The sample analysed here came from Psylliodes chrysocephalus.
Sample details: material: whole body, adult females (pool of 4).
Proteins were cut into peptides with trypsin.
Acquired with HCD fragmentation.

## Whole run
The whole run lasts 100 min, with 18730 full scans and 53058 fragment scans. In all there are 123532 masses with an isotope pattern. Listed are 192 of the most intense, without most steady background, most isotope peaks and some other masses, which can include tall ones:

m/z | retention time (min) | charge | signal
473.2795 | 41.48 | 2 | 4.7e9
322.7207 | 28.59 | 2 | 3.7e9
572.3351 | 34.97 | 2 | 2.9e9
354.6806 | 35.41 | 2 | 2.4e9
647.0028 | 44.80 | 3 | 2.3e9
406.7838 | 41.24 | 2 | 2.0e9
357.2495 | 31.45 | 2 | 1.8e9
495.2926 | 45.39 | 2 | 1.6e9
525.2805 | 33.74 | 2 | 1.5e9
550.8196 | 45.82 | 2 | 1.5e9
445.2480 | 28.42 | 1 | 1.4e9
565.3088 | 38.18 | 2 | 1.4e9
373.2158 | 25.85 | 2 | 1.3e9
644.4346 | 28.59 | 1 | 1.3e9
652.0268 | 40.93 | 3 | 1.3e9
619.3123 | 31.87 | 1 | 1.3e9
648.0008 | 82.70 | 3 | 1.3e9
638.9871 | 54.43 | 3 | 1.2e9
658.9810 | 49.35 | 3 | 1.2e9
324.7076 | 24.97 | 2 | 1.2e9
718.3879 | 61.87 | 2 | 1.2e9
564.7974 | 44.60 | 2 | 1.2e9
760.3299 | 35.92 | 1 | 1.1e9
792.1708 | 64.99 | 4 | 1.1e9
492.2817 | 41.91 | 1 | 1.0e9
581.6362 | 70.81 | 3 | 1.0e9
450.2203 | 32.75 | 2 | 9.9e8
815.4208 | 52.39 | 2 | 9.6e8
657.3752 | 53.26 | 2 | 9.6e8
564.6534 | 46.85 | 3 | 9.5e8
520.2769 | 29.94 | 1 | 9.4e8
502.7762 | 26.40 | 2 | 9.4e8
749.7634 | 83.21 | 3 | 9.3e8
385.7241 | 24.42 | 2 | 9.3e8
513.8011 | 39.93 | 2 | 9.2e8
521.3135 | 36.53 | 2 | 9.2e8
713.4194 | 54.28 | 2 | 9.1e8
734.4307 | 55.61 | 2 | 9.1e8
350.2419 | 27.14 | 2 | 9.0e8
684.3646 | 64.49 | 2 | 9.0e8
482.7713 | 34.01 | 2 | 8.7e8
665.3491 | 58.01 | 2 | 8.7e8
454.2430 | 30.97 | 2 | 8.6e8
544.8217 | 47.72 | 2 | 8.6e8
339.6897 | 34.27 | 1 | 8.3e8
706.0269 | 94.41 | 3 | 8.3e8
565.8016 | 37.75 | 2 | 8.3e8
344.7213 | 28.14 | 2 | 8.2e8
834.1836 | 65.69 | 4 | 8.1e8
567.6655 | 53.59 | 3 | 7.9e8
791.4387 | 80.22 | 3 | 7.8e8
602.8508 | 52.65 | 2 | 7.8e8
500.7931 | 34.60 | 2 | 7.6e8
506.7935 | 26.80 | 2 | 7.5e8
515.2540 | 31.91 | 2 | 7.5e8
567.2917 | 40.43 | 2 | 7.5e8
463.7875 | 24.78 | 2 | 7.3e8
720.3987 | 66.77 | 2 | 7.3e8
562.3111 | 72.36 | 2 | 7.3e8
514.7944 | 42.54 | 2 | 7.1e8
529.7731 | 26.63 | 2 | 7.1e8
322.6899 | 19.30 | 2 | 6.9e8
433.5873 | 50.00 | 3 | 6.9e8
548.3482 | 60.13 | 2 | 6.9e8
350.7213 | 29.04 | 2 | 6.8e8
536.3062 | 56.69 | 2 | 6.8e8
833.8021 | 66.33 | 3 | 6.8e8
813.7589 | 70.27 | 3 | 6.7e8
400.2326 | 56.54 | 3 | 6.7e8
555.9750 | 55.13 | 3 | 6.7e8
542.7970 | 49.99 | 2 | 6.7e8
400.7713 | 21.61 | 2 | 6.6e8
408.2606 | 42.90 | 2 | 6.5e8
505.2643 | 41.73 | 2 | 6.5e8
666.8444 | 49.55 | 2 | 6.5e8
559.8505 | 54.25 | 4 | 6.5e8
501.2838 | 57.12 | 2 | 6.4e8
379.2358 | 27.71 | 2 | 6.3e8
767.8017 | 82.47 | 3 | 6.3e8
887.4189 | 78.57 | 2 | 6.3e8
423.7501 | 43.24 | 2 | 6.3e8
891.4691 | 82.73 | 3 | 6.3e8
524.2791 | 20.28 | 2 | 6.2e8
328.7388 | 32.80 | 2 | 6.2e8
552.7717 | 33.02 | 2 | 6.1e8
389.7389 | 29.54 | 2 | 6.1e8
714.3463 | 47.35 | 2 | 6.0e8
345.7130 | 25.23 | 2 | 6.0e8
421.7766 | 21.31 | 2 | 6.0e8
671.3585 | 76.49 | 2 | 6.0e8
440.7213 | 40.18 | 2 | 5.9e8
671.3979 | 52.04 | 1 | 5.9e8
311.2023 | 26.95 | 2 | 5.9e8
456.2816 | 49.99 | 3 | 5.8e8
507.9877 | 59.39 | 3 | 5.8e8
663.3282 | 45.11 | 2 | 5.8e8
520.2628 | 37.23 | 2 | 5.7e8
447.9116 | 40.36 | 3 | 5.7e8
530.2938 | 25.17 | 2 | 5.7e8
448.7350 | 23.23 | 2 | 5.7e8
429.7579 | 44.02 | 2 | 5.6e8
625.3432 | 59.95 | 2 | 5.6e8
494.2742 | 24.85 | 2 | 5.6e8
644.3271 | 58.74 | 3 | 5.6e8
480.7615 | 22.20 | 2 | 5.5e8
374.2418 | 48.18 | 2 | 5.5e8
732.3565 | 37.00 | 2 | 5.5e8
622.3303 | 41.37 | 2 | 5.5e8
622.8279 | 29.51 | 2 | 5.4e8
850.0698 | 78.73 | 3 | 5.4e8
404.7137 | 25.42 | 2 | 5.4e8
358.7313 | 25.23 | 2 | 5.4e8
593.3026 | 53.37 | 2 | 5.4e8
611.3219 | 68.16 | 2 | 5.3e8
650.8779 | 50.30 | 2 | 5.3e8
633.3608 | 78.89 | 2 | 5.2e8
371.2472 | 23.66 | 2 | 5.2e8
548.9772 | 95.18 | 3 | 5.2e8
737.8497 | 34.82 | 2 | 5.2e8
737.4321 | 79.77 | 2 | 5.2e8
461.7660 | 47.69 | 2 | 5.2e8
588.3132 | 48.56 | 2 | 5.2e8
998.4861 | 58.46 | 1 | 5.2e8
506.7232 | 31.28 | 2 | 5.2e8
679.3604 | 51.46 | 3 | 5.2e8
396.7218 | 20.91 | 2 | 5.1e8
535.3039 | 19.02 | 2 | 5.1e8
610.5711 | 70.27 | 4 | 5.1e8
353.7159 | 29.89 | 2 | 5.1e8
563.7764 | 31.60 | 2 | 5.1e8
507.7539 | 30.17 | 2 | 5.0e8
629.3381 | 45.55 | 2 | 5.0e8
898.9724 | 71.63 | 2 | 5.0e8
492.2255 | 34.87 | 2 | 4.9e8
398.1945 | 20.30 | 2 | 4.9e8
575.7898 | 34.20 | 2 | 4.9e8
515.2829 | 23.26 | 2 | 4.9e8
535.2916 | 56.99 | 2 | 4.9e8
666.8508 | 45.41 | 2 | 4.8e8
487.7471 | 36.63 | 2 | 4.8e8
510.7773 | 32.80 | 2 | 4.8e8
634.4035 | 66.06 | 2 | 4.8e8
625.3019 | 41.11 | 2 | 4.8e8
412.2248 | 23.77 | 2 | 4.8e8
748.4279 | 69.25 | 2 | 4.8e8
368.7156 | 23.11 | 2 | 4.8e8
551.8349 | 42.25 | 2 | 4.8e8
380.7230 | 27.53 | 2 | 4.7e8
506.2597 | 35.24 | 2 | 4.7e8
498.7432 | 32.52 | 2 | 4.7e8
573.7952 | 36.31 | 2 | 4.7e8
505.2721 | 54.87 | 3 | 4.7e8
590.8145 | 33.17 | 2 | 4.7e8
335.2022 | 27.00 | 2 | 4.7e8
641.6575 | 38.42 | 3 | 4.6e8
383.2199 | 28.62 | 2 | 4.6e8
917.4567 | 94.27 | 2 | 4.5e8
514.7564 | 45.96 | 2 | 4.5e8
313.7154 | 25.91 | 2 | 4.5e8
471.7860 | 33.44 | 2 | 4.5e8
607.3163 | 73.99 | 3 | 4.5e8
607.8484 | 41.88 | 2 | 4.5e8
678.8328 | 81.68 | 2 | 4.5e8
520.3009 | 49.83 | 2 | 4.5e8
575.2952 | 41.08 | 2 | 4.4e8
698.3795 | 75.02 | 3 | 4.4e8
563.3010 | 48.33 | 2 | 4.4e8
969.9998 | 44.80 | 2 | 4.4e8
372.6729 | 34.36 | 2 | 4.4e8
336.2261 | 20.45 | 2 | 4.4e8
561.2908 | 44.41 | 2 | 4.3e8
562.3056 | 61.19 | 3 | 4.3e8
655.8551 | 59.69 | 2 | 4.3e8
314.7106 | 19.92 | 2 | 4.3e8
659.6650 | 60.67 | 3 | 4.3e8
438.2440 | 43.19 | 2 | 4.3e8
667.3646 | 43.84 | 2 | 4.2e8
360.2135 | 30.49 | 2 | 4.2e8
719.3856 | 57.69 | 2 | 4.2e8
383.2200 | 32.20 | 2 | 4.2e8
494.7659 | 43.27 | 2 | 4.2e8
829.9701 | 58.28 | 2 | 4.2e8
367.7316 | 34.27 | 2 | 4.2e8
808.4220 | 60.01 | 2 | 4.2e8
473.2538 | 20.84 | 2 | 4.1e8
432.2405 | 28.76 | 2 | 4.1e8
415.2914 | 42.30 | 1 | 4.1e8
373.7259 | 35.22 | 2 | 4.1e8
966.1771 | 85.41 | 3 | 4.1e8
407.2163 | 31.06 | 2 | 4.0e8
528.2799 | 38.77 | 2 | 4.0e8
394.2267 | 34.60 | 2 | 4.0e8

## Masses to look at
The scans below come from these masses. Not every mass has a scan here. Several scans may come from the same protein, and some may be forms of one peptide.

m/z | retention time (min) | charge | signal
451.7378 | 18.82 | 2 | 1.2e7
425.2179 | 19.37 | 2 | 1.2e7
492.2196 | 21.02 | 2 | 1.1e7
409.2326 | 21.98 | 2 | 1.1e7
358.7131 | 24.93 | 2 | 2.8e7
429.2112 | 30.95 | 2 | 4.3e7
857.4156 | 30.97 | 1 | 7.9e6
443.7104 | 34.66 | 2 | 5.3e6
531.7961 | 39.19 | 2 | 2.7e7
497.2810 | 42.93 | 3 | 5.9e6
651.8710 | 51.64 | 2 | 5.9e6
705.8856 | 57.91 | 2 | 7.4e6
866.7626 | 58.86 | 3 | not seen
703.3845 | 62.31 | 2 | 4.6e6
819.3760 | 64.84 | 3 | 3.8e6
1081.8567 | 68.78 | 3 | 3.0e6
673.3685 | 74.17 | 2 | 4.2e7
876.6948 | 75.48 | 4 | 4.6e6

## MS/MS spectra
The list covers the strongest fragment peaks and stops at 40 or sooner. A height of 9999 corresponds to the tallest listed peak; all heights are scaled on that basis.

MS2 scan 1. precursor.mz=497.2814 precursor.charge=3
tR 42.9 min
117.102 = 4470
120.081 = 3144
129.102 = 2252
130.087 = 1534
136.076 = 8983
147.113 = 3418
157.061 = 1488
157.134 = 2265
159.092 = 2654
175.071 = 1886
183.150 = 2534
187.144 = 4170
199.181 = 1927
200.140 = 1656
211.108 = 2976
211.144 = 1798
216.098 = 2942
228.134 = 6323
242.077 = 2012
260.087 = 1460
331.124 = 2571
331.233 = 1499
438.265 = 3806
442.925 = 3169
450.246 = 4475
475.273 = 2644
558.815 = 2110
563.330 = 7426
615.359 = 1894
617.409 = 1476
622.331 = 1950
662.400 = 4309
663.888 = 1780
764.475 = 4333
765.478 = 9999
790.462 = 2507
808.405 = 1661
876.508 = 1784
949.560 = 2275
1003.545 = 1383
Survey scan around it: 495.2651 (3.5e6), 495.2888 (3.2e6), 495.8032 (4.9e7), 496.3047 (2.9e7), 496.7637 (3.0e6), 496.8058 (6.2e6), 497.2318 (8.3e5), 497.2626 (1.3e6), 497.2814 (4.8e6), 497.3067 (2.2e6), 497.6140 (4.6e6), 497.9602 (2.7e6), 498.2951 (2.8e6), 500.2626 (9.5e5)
Annotated peaks:
147.113,y1 +K
331.233,y3 +IA
1003.545,y9
558.815,y10^2+ +L
615.359,y11^2+ +L
663.888,y12^2+ +P
442.925,y12^3+
129.102,y1-18
130.087,y1-17
200.140,y2-18
450.246,y8-17^2+
136.076,Y immonium
Sequence: YPLLSDINKDIAK
Probability correct: 0.99

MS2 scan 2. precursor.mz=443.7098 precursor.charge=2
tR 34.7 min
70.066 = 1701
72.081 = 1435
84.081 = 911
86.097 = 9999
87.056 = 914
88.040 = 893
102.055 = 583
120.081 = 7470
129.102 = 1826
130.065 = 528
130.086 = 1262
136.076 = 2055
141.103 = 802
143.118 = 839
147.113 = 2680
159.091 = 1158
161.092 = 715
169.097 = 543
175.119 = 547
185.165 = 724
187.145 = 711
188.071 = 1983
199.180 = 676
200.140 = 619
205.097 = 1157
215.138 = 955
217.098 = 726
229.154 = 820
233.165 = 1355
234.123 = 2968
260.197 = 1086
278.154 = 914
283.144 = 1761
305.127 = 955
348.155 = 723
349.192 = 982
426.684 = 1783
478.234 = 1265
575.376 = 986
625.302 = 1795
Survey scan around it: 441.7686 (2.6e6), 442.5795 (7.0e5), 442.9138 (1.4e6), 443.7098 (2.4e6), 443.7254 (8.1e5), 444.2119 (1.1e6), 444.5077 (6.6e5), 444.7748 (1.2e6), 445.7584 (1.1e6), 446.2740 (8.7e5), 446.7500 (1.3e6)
Annotated peaks:
147.113,y1 +K
278.154,y2 +M
349.192,y3 +A
478.234,y4 +E
625.302,y5 +F
129.102,y1-18
130.086,y1-17
87.056,a1
234.123,a2
348.155,internal-FEA
84.081,K-17 immonium
102.055,E immonium
120.081,F immonium
Sequence: NFFEAMK
Probability correct: 0.99

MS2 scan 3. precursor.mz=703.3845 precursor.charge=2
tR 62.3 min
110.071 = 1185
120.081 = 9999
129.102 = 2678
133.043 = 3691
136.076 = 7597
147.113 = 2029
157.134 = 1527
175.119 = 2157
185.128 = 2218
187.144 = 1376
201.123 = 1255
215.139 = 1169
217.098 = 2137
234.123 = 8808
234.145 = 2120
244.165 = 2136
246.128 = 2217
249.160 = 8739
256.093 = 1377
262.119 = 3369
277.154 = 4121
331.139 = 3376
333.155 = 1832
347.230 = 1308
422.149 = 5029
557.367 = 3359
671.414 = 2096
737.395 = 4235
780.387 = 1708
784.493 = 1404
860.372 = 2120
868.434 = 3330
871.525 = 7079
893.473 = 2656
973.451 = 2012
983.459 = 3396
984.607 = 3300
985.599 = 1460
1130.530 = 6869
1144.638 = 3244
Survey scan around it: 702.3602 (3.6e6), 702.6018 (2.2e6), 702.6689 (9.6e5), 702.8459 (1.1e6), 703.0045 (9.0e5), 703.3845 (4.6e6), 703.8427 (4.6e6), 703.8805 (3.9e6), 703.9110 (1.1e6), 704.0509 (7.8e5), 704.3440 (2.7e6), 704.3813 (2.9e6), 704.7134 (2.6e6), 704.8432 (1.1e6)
Annotated peaks:
147.113,y1 +K
234.145,y2 +S
347.230,y3 +I
557.367,y5 +PL
671.414,y6 +N
784.493,y7 +I
871.525,y8 +S
984.607,y9 +I
1144.638,y10 +C[Carbamidomethyl]
262.119,b2 +NF
422.149,b3 +C[Carbamidomethyl]
129.102,y1-18
234.123,a2
201.123,internal-IS
120.081,F immonium
133.043,C(cam) immonium
Sequence: NFC[Carbamidomethyl]ISINPLISK
Probability correct: 0.90
Likely also present: LYFDMGTLYQR [z=2] - y1 175.119, b2 277.154, y6 737.395, y7 868.434, y8 983.459, y9 1130.530

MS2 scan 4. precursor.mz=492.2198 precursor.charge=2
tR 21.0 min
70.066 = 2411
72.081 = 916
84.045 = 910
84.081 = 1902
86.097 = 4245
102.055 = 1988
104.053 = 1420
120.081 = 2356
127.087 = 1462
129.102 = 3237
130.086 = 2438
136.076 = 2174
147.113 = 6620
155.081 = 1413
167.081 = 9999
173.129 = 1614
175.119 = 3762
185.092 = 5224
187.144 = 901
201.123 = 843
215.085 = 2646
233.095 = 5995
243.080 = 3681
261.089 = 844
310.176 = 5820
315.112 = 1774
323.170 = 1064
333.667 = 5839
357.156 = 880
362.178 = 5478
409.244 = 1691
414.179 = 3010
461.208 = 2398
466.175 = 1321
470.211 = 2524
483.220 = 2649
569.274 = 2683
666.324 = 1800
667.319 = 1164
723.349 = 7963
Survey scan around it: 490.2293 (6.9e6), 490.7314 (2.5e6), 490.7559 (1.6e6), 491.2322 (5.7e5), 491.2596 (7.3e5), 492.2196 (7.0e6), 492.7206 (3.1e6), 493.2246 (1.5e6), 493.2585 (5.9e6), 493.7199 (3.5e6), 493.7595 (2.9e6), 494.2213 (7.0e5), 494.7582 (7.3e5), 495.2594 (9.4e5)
Annotated peaks:
147.113,y1 +K
310.176,y2 +Y
409.244,y3 +V
569.274,y4 +C[Carbamidomethyl]
666.324,y5 +P
333.667,y5^2+
723.349,y6 +G
362.178,y6^2+
261.089,b2 +EM
129.102,y1-18
130.086,y1-17
243.080,b2-18
102.055,a1
233.095,a2
127.087,internal-GP-28
155.081,internal-GP
315.112,internal-GPC[Carbamidomethyl]
357.156,internal-PC[Carbamidomethyl]V
414.179,internal-GPC[Carbamidomethyl]V
70.066,P immonium
72.081,V immonium
84.045,E-18 immonium
84.081,K-17 immonium
104.053,M immonium
136.076,Y immonium
Sequence: EMGPC[Carbamidomethyl]VYK
Probability correct: 0.99

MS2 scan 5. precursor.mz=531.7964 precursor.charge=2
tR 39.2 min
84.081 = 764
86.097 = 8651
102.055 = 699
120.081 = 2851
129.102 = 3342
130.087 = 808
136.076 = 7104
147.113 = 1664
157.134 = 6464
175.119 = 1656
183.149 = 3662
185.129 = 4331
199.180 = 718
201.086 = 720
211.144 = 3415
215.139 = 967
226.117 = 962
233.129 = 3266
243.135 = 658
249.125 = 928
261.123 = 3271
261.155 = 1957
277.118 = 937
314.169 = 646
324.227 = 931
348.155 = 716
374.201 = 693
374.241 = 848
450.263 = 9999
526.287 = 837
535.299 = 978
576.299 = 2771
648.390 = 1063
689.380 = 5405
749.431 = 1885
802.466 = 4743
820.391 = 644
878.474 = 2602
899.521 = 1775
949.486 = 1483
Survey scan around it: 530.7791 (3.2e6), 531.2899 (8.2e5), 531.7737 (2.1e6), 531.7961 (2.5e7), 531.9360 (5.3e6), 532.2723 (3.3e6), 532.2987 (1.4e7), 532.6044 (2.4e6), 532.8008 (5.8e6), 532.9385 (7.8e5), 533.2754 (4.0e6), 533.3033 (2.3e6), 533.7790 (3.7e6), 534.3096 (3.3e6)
Relative to scan 1, the neutral mass is about 427.24 Da lighter. Shared peaks include that scan's y1. Shifted by that mass, divided by the ion's charge: scan 1's y9 to 576.299 (y5 here), y12^2+ to 450.263 (y8^2+ here).
Annotated peaks:
147.113,y1 +K
261.155,y2 +N
374.241,y3 +I
576.299,y5 +SD
689.380,y6 +L
802.466,y7 +L
899.521,y8 +P
450.263,y8^2+
261.123,b2 +YP
129.102,y1-18
130.087,y1-17
233.129,a2
183.149,internal-PL-28
211.144,internal-PL
324.227,internal-PLL
526.287,internal-PLLSD
84.081,K-17 immonium
86.097,L/I immonium
136.076,Y immonium
Sequence: YPLLSDINK
Probability correct: 0.99

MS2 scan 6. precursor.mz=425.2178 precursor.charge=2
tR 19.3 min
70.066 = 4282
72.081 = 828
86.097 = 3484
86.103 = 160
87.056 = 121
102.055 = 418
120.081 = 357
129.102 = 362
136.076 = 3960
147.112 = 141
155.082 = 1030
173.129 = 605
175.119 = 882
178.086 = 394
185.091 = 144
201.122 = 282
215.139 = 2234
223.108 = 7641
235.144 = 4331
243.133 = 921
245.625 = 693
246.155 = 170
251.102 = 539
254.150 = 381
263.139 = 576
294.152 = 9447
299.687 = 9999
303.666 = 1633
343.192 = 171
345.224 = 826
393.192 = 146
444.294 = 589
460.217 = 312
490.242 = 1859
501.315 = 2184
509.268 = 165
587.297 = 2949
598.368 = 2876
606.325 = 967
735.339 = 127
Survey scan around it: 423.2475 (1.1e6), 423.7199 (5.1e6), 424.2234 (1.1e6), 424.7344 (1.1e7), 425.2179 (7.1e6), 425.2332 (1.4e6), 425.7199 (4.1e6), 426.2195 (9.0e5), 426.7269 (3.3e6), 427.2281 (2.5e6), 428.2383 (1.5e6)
Annotated peaks:
175.119,y1 +R
393.192,y3 +SM
490.242,y4 +P
245.625,y4^2+
587.297,y5 +P
294.152,y5^2+
263.139,b2 +YV
235.144,a2
185.091,internal-PS
70.066,P immonium
72.081,V immonium
136.076,Y immonium
Sequence: YVPPSMR
Probability correct: 0.50
Runners-up: something unlisted [0.50]

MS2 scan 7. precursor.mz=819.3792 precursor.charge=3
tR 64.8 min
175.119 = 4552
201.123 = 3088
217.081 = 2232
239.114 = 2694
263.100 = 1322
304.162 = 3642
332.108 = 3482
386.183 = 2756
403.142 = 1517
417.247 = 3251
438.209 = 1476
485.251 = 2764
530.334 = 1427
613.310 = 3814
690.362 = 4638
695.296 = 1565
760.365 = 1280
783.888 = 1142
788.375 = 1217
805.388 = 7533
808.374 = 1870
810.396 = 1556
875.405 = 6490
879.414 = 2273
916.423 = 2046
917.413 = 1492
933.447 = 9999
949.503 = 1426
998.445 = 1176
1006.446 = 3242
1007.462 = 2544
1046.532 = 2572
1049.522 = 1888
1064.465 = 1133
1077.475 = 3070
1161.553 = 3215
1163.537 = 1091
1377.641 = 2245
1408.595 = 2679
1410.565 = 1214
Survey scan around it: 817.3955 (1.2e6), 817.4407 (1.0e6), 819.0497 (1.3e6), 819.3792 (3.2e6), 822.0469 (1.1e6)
Annotated peaks:
175.119,y1 +R
304.162,y2 +E
417.247,y3 +L
530.334,y4 +L
690.362,y5 +C[Carbamidomethyl]
805.388,y6 +D
933.447,y7 +Q
1046.532,y8 +I
1161.553,y9 +D
1377.641,y11 +SE
239.114,b2 +TH
386.183,b3 +F
485.251,b4 +V
613.310,b5 +Q
875.405,b7 +FD
438.209,b7^2+
1006.446,b8 +M
1077.475,b9 +A
1408.595,b12 +SED
916.423,y7-17
217.081,internal-SE
332.108,internal-SED
Sequence: THFVQFDMASEDIQDC[Carbamidomethyl]LLER at M+2
Probability correct: 0.99

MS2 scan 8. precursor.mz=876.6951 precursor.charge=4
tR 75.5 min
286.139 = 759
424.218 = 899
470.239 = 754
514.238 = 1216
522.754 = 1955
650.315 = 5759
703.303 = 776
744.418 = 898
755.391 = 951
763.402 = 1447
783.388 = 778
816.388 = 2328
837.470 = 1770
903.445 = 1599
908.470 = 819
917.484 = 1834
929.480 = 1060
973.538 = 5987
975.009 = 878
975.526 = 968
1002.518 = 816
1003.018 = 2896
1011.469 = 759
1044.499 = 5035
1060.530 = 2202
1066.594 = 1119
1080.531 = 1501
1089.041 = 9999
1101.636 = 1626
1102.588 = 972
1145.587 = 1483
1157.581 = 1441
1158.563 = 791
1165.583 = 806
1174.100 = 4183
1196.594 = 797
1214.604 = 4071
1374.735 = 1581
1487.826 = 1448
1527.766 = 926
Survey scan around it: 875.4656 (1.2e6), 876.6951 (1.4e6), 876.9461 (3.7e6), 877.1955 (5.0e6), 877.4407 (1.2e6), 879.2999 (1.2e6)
Annotated peaks:
424.218,y3 +NYK
650.315,y5 +PE
763.402,y6 +L
973.538,y8 +PI
1101.636,y9 +K
1374.735,y11 +C[Carbamidomethyl]L
1487.826,y12 +L
744.418,y12^2+
837.470,y14^2+ +SV
917.484,y15^2+ +C[Carbamidomethyl]
1003.018,y17^2+ +GN
1060.530,y18^2+ +D
1089.041,y19^2+ +G
1145.587,y20^2+ +I
1174.100,y21^2+ +G
703.303,b6
816.388,b7 +I
929.480,b8 +L
1044.499,b9 +D
522.754,b9^2+
1157.581,b10 +I
1214.604,b11 +G
908.470,y15-18^2+
1080.531,y19-17^2+
1165.583,y21-17^2+
514.238,b9-17^2+
1196.594,b11-18
286.139,internal-DIG
Sequence: WKDGESILDIGIGDGNC[Carbamidomethyl]SVLC[Carbamidomethyl]LKPILPENYK
Probability correct: 0.99

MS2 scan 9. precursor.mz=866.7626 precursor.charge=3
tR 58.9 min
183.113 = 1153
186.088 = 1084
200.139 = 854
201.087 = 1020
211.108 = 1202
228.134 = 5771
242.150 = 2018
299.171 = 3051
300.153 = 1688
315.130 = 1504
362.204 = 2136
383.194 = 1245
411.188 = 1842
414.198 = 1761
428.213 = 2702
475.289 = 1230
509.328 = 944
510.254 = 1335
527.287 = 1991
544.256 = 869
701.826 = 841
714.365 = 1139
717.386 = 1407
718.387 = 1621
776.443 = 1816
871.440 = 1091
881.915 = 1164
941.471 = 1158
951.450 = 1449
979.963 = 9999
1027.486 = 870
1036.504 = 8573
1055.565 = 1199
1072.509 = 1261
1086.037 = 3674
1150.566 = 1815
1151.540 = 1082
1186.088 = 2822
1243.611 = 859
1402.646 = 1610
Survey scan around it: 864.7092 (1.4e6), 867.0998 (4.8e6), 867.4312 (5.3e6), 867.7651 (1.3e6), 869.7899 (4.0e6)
Annotated peaks:
362.204,y3 +NTK
475.289,y4 +I
718.387,y6 +GW
1055.565,y9 +SHL
871.440,y15^2+
951.450,y16^2+ +C[Carbamidomethyl]
979.963,y17^2+ +G
1036.504,y18^2+ +I
1086.037,y19^2+ +V
1150.566,y20^2+ +E
1186.088,y21^2+ +A
228.134,b2 +LN
299.171,b3 +A
428.213,b4 +E
527.287,b5 +V
211.108,b2-17
411.188,b4-17
510.254,b5-17
200.139,a2
186.088,internal-NA
201.087,internal-AE
300.153,internal-AEV
315.130,internal-NAE
414.198,internal-NAEV
Sequence: LNAEVIGC[Carbamidomethyl]SIDSHFSHLGWINTK
Probability correct: 0.99

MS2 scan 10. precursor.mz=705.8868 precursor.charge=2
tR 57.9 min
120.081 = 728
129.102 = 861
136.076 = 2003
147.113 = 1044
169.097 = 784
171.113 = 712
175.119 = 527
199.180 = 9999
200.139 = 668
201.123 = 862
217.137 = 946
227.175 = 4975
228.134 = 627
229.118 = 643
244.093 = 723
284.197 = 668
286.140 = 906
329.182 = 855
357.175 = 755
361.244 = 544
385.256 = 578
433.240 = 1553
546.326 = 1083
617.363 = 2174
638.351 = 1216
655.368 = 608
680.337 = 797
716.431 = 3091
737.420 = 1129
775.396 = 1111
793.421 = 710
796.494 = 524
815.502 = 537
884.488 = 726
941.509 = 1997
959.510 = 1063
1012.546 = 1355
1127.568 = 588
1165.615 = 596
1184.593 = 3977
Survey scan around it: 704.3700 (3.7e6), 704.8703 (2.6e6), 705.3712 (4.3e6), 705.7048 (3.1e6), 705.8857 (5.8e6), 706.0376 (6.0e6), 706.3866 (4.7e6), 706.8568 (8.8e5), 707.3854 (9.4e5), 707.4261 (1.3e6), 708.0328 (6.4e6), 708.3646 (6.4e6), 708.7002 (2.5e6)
Annotated peaks:
147.113,y1 +K
361.244,y3 +TL
638.351,y5 +NY
737.420,y6 +V
884.488,y7 +F
941.509,y8 +G
1012.546,y9 +A
1127.568,y10 +D
1184.593,y11 +G
227.175,b2 +LL
284.197,b3 +G
129.102,y1-18
199.180,a2
171.113,internal-LG
244.093,internal-GDA
286.140,internal-LGD
357.175,internal-LGDA
120.081,F immonium
136.076,Y immonium
Sequence: LLGDAGFVNYTLK
Probability correct: 0.99

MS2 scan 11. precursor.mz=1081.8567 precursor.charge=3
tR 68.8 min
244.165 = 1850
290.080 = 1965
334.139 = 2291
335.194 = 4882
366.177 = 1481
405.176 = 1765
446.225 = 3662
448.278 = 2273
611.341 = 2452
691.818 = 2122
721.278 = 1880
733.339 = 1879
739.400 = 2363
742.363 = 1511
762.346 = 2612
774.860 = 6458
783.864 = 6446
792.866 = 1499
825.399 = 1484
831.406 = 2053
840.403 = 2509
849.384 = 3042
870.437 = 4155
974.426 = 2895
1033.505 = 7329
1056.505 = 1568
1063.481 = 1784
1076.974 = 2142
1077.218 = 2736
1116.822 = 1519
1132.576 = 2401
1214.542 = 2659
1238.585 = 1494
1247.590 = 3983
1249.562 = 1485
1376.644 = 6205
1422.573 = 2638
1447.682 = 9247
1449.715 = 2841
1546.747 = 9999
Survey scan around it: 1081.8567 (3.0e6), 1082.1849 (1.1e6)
Annotated peaks:
335.194,y3 +TSK
448.278,y4 +I
611.341,y5 +Y
739.400,y6 +Q
870.437,y7 +M
1033.505,y8 +Y
1132.576,y9 +V
1247.590,y10 +D
1376.644,y11 +E
1447.682,y12 +A
1546.747,y13 +V
334.139,b3 +FGE
405.176,b4 +A
721.278,b7 +SND
849.384,b8 +K
1214.542,b12
691.818,b14^2+ +PA
792.866,b16^2+ +TT
1056.505,b21^2+
733.339,b15-18^2+
783.864,b16-18^2+
840.403,b17-18^2+
366.177,internal-PGPN
Sequence: FGEASNDKPGPNPATTIVAEDVYMQYITSK
Probability correct: 0.99

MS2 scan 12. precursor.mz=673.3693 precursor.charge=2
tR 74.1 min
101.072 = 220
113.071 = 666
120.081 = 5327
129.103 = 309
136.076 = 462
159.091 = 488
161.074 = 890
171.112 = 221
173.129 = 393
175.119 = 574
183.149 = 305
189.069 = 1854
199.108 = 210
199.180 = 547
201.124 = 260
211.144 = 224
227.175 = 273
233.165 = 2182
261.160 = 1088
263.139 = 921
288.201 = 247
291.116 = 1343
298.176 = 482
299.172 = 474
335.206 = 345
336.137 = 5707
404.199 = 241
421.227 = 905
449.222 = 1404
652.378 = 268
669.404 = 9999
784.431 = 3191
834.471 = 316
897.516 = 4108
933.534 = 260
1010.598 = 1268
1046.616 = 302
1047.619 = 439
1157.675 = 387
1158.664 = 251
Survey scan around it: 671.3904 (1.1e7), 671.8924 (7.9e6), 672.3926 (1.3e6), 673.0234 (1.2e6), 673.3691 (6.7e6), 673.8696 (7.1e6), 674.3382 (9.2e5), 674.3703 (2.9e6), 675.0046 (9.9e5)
Annotated peaks:
175.119,y1 +R
288.201,y2 +L
669.404,y6
335.206,y6^2+
784.431,y7 +D
897.516,y8 +I
1010.598,y9 +I
1157.675,y10 +F
189.069,b2 +GM
336.137,b3 +F
449.222,b4 +I
652.378,y6-17
161.074,a2
421.227,a4
171.112,internal-GI
199.180,internal-II-28
227.175,internal-II
233.165,internal-FI-28
261.160,internal-FI
120.081,F immonium
Sequence: GMFIIDPNGILR
Probability correct: 0.99

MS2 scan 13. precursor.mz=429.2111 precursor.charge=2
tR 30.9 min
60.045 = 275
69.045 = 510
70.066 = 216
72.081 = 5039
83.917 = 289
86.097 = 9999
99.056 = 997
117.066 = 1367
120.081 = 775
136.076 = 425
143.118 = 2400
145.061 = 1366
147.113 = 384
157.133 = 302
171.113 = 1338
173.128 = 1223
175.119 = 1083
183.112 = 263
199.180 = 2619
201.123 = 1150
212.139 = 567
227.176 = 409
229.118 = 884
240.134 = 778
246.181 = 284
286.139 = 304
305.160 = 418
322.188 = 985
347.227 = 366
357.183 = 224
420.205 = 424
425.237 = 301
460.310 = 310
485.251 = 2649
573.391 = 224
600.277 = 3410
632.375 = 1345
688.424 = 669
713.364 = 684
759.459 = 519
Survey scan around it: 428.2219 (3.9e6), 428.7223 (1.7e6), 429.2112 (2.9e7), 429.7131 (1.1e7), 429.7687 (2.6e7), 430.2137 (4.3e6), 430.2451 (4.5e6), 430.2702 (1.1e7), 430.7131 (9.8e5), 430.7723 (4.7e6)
Annotated peaks:
175.119,y1 +R
322.188,y2 +F
485.251,y3 +Y
600.277,y4 +D
713.364,y5 +L
357.183,y5^2+
145.061,b2 +GS
305.160,y2-17
240.134,b3-18
117.066,a2
420.205,p-18^2+
173.128,internal-SL-28
183.112,internal-SL-18
201.123,internal-SL
229.118,internal-LD
60.045,S immonium
86.097,L/I immonium
120.081,F immonium
136.076,Y immonium
Sequence: GSLDYFR
Probability correct: 0.99
Likely also present: VADILTVK [z=2] - y1 147.113, b2 171.113, y2 246.181, b3 286.139, y3 347.227, y4 460.310, y6 688.424, y7 759.459

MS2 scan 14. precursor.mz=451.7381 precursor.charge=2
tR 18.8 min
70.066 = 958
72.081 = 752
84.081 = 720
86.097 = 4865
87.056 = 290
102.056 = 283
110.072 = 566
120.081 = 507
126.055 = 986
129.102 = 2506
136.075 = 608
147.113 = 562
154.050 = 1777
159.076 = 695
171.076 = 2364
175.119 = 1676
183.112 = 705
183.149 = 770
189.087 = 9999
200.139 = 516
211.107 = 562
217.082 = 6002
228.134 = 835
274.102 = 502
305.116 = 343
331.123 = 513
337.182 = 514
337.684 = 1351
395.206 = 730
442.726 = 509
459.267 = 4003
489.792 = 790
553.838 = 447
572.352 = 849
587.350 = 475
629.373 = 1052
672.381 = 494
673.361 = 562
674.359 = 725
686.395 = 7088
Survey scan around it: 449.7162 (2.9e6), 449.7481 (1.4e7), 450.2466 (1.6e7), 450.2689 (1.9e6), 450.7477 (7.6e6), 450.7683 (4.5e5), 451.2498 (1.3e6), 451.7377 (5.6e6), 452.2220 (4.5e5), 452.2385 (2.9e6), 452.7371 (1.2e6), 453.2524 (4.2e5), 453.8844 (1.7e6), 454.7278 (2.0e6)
Annotated peaks:
175.119,y1 +R
459.267,y4 +GNI
572.352,y5 +L
629.373,y6 +G
686.395,y7 +G
217.082,b2 +SE
274.102,b3 +G
331.123,b4 +G
189.087,a2
200.139,internal-NI-28
228.134,internal-NI
86.097,L/I immonium
87.056,N immonium
102.056,E immonium
Sequence: SEGGLGNIR
Probability correct: 0.99

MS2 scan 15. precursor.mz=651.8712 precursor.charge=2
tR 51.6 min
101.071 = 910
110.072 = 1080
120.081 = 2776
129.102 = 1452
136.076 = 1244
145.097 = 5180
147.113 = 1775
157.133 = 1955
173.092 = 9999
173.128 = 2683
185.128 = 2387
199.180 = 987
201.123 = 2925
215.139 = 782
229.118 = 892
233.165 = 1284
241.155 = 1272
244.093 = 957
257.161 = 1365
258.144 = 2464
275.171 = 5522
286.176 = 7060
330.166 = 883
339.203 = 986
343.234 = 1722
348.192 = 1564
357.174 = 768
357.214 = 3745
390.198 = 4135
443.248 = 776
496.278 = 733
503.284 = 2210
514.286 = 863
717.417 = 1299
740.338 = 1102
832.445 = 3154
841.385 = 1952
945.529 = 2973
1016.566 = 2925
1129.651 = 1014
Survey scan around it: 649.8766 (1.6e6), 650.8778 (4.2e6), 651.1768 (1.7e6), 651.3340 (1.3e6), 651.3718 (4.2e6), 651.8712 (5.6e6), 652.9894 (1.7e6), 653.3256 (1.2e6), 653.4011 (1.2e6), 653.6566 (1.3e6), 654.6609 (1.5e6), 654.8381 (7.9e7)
Annotated peaks: no ion series assigned
Sequence: unidentified

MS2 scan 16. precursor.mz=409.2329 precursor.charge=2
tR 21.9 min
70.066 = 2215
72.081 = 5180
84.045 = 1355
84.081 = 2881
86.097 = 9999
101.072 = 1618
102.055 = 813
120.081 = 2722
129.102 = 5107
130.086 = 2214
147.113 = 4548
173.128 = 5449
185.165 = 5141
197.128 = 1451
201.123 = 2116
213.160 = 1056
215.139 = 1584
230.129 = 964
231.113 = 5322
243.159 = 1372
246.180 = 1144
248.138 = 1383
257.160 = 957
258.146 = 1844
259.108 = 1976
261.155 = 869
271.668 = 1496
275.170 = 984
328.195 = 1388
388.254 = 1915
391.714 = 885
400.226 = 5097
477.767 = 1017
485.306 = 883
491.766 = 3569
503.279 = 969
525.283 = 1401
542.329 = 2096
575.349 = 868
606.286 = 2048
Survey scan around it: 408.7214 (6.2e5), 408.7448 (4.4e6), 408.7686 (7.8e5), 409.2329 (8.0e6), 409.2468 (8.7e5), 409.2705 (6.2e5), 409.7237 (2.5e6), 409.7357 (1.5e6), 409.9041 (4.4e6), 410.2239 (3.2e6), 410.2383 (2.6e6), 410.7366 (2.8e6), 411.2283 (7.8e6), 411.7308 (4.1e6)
Annotated peaks:
147.113,y1 +K
275.170,y2 +Q
388.254,y3 +L
485.306,y4 +P
243.159,y4^2+
542.329,y5 +G
271.668,y5^2+
129.102,y1-18
130.086,y1-17
257.160,y2-18
258.146,y2-17
259.108,b2-17
525.283,b5-18
101.072,a1
248.138,a2
400.226,p-18^2+
70.066,P immonium
84.045,Q-17 immonium
84.081,K-17 immonium
86.097,L/I immonium
120.081,F immonium
Sequence: QFGPLQK
Probability correct: 0.98

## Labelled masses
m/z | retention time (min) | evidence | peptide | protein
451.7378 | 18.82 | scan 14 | SEGGLGNIR | thioredoxin-dependent peroxiredoxin (A0A9P0CIT6)
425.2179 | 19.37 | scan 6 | YVPPSMR (uncertain) | Eukaryotic translation initiation factor 3 subunit G (A0A9P0G4K3), if the peptide is right
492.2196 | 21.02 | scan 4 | EMGPC[Carbamidomethyl]VYK | Proteasome subunit alpha type (A0A9P0CYB7)
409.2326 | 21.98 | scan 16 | QFGPLQK | Eukaryotic translation initiation factor 3 subunit G (A0A9P0G4K3)
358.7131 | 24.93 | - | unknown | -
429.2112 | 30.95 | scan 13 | GSLDYFR | thioredoxin-dependent peroxiredoxin (A0A9P0CIT6)
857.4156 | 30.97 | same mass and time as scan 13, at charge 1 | GSLDYFR | thioredoxin-dependent peroxiredoxin (A0A9P0CIT6)
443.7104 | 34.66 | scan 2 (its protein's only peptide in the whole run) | NFFEAMK | Major facilitator superfamily (MFS) profile domain-containing protein (A0A9P0D9D0) (rests on one peptide)
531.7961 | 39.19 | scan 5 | YPLLSDINK | thioredoxin-dependent peroxiredoxin (A0A9P0CIT6)
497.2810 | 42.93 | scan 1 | YPLLSDINKDIAK | thioredoxin-dependent peroxiredoxin (A0A9P0CIT6)
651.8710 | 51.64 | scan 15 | unknown | -
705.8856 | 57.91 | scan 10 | LLGDAGFVNYTLK | Juvenile hormone acid methyltransferase (A0A9P0GG64)
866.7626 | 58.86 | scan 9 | LNAEVIGC[Carbamidomethyl]SIDSHFSHLGWINTK | thioredoxin-dependent peroxiredoxin (A0A9P0CIT6)
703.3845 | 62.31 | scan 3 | NFC[Carbamidomethyl]ISINPLISK | Juvenile hormone acid methyltransferase (A0A9P0GG64)
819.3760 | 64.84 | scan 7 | THFVQFDMASEDIQDC[Carbamidomethyl]LLER at M+2 | Juvenile hormone acid methyltransferase (A0A9P0GG64)
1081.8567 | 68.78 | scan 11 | FGEASNDKPGPNPATTIVAEDVYMQYITSK | Eukaryotic translation initiation factor 3 subunit G (A0A9P0G4K3)
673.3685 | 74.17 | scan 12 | GMFIIDPNGILR | thioredoxin-dependent peroxiredoxin (A0A9P0CIT6)
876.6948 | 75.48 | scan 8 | WKDGESILDIGIGDGNC[Carbamidomethyl]SVLC[Carbamidomethyl]LKPILPENYK | Juvenile hormone acid methyltransferase (A0A9P0GG64)

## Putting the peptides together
- Scans 1, 5, 9, 12, 13 and 14: 6 peptides of thioredoxin-dependent peroxiredoxin (PSYICH_LOCUS310, A0A9P0CIT6). These scans cover residues 100-122, 124-145, 160-171 and 221-227 of its 239 residues.
- Scans 3, 7, 8 and 10: 4 peptides of Juvenile hormone acid methyltransferase (PSYICH_LOCUS10097, A0A9P0GG64). These scans cover residues 33-63, 87-106, 187-199 and 215-226 of its 277 residues.
- Scans 11 and 16: 2 peptides of Eukaryotic translation initiation factor 3 subunit G (PSYICH_LOCUS1038, A0A9P0G4K3). These scans cover residues 74-103 and 224-230 of its 286 residues. Scan 6 may belong here too.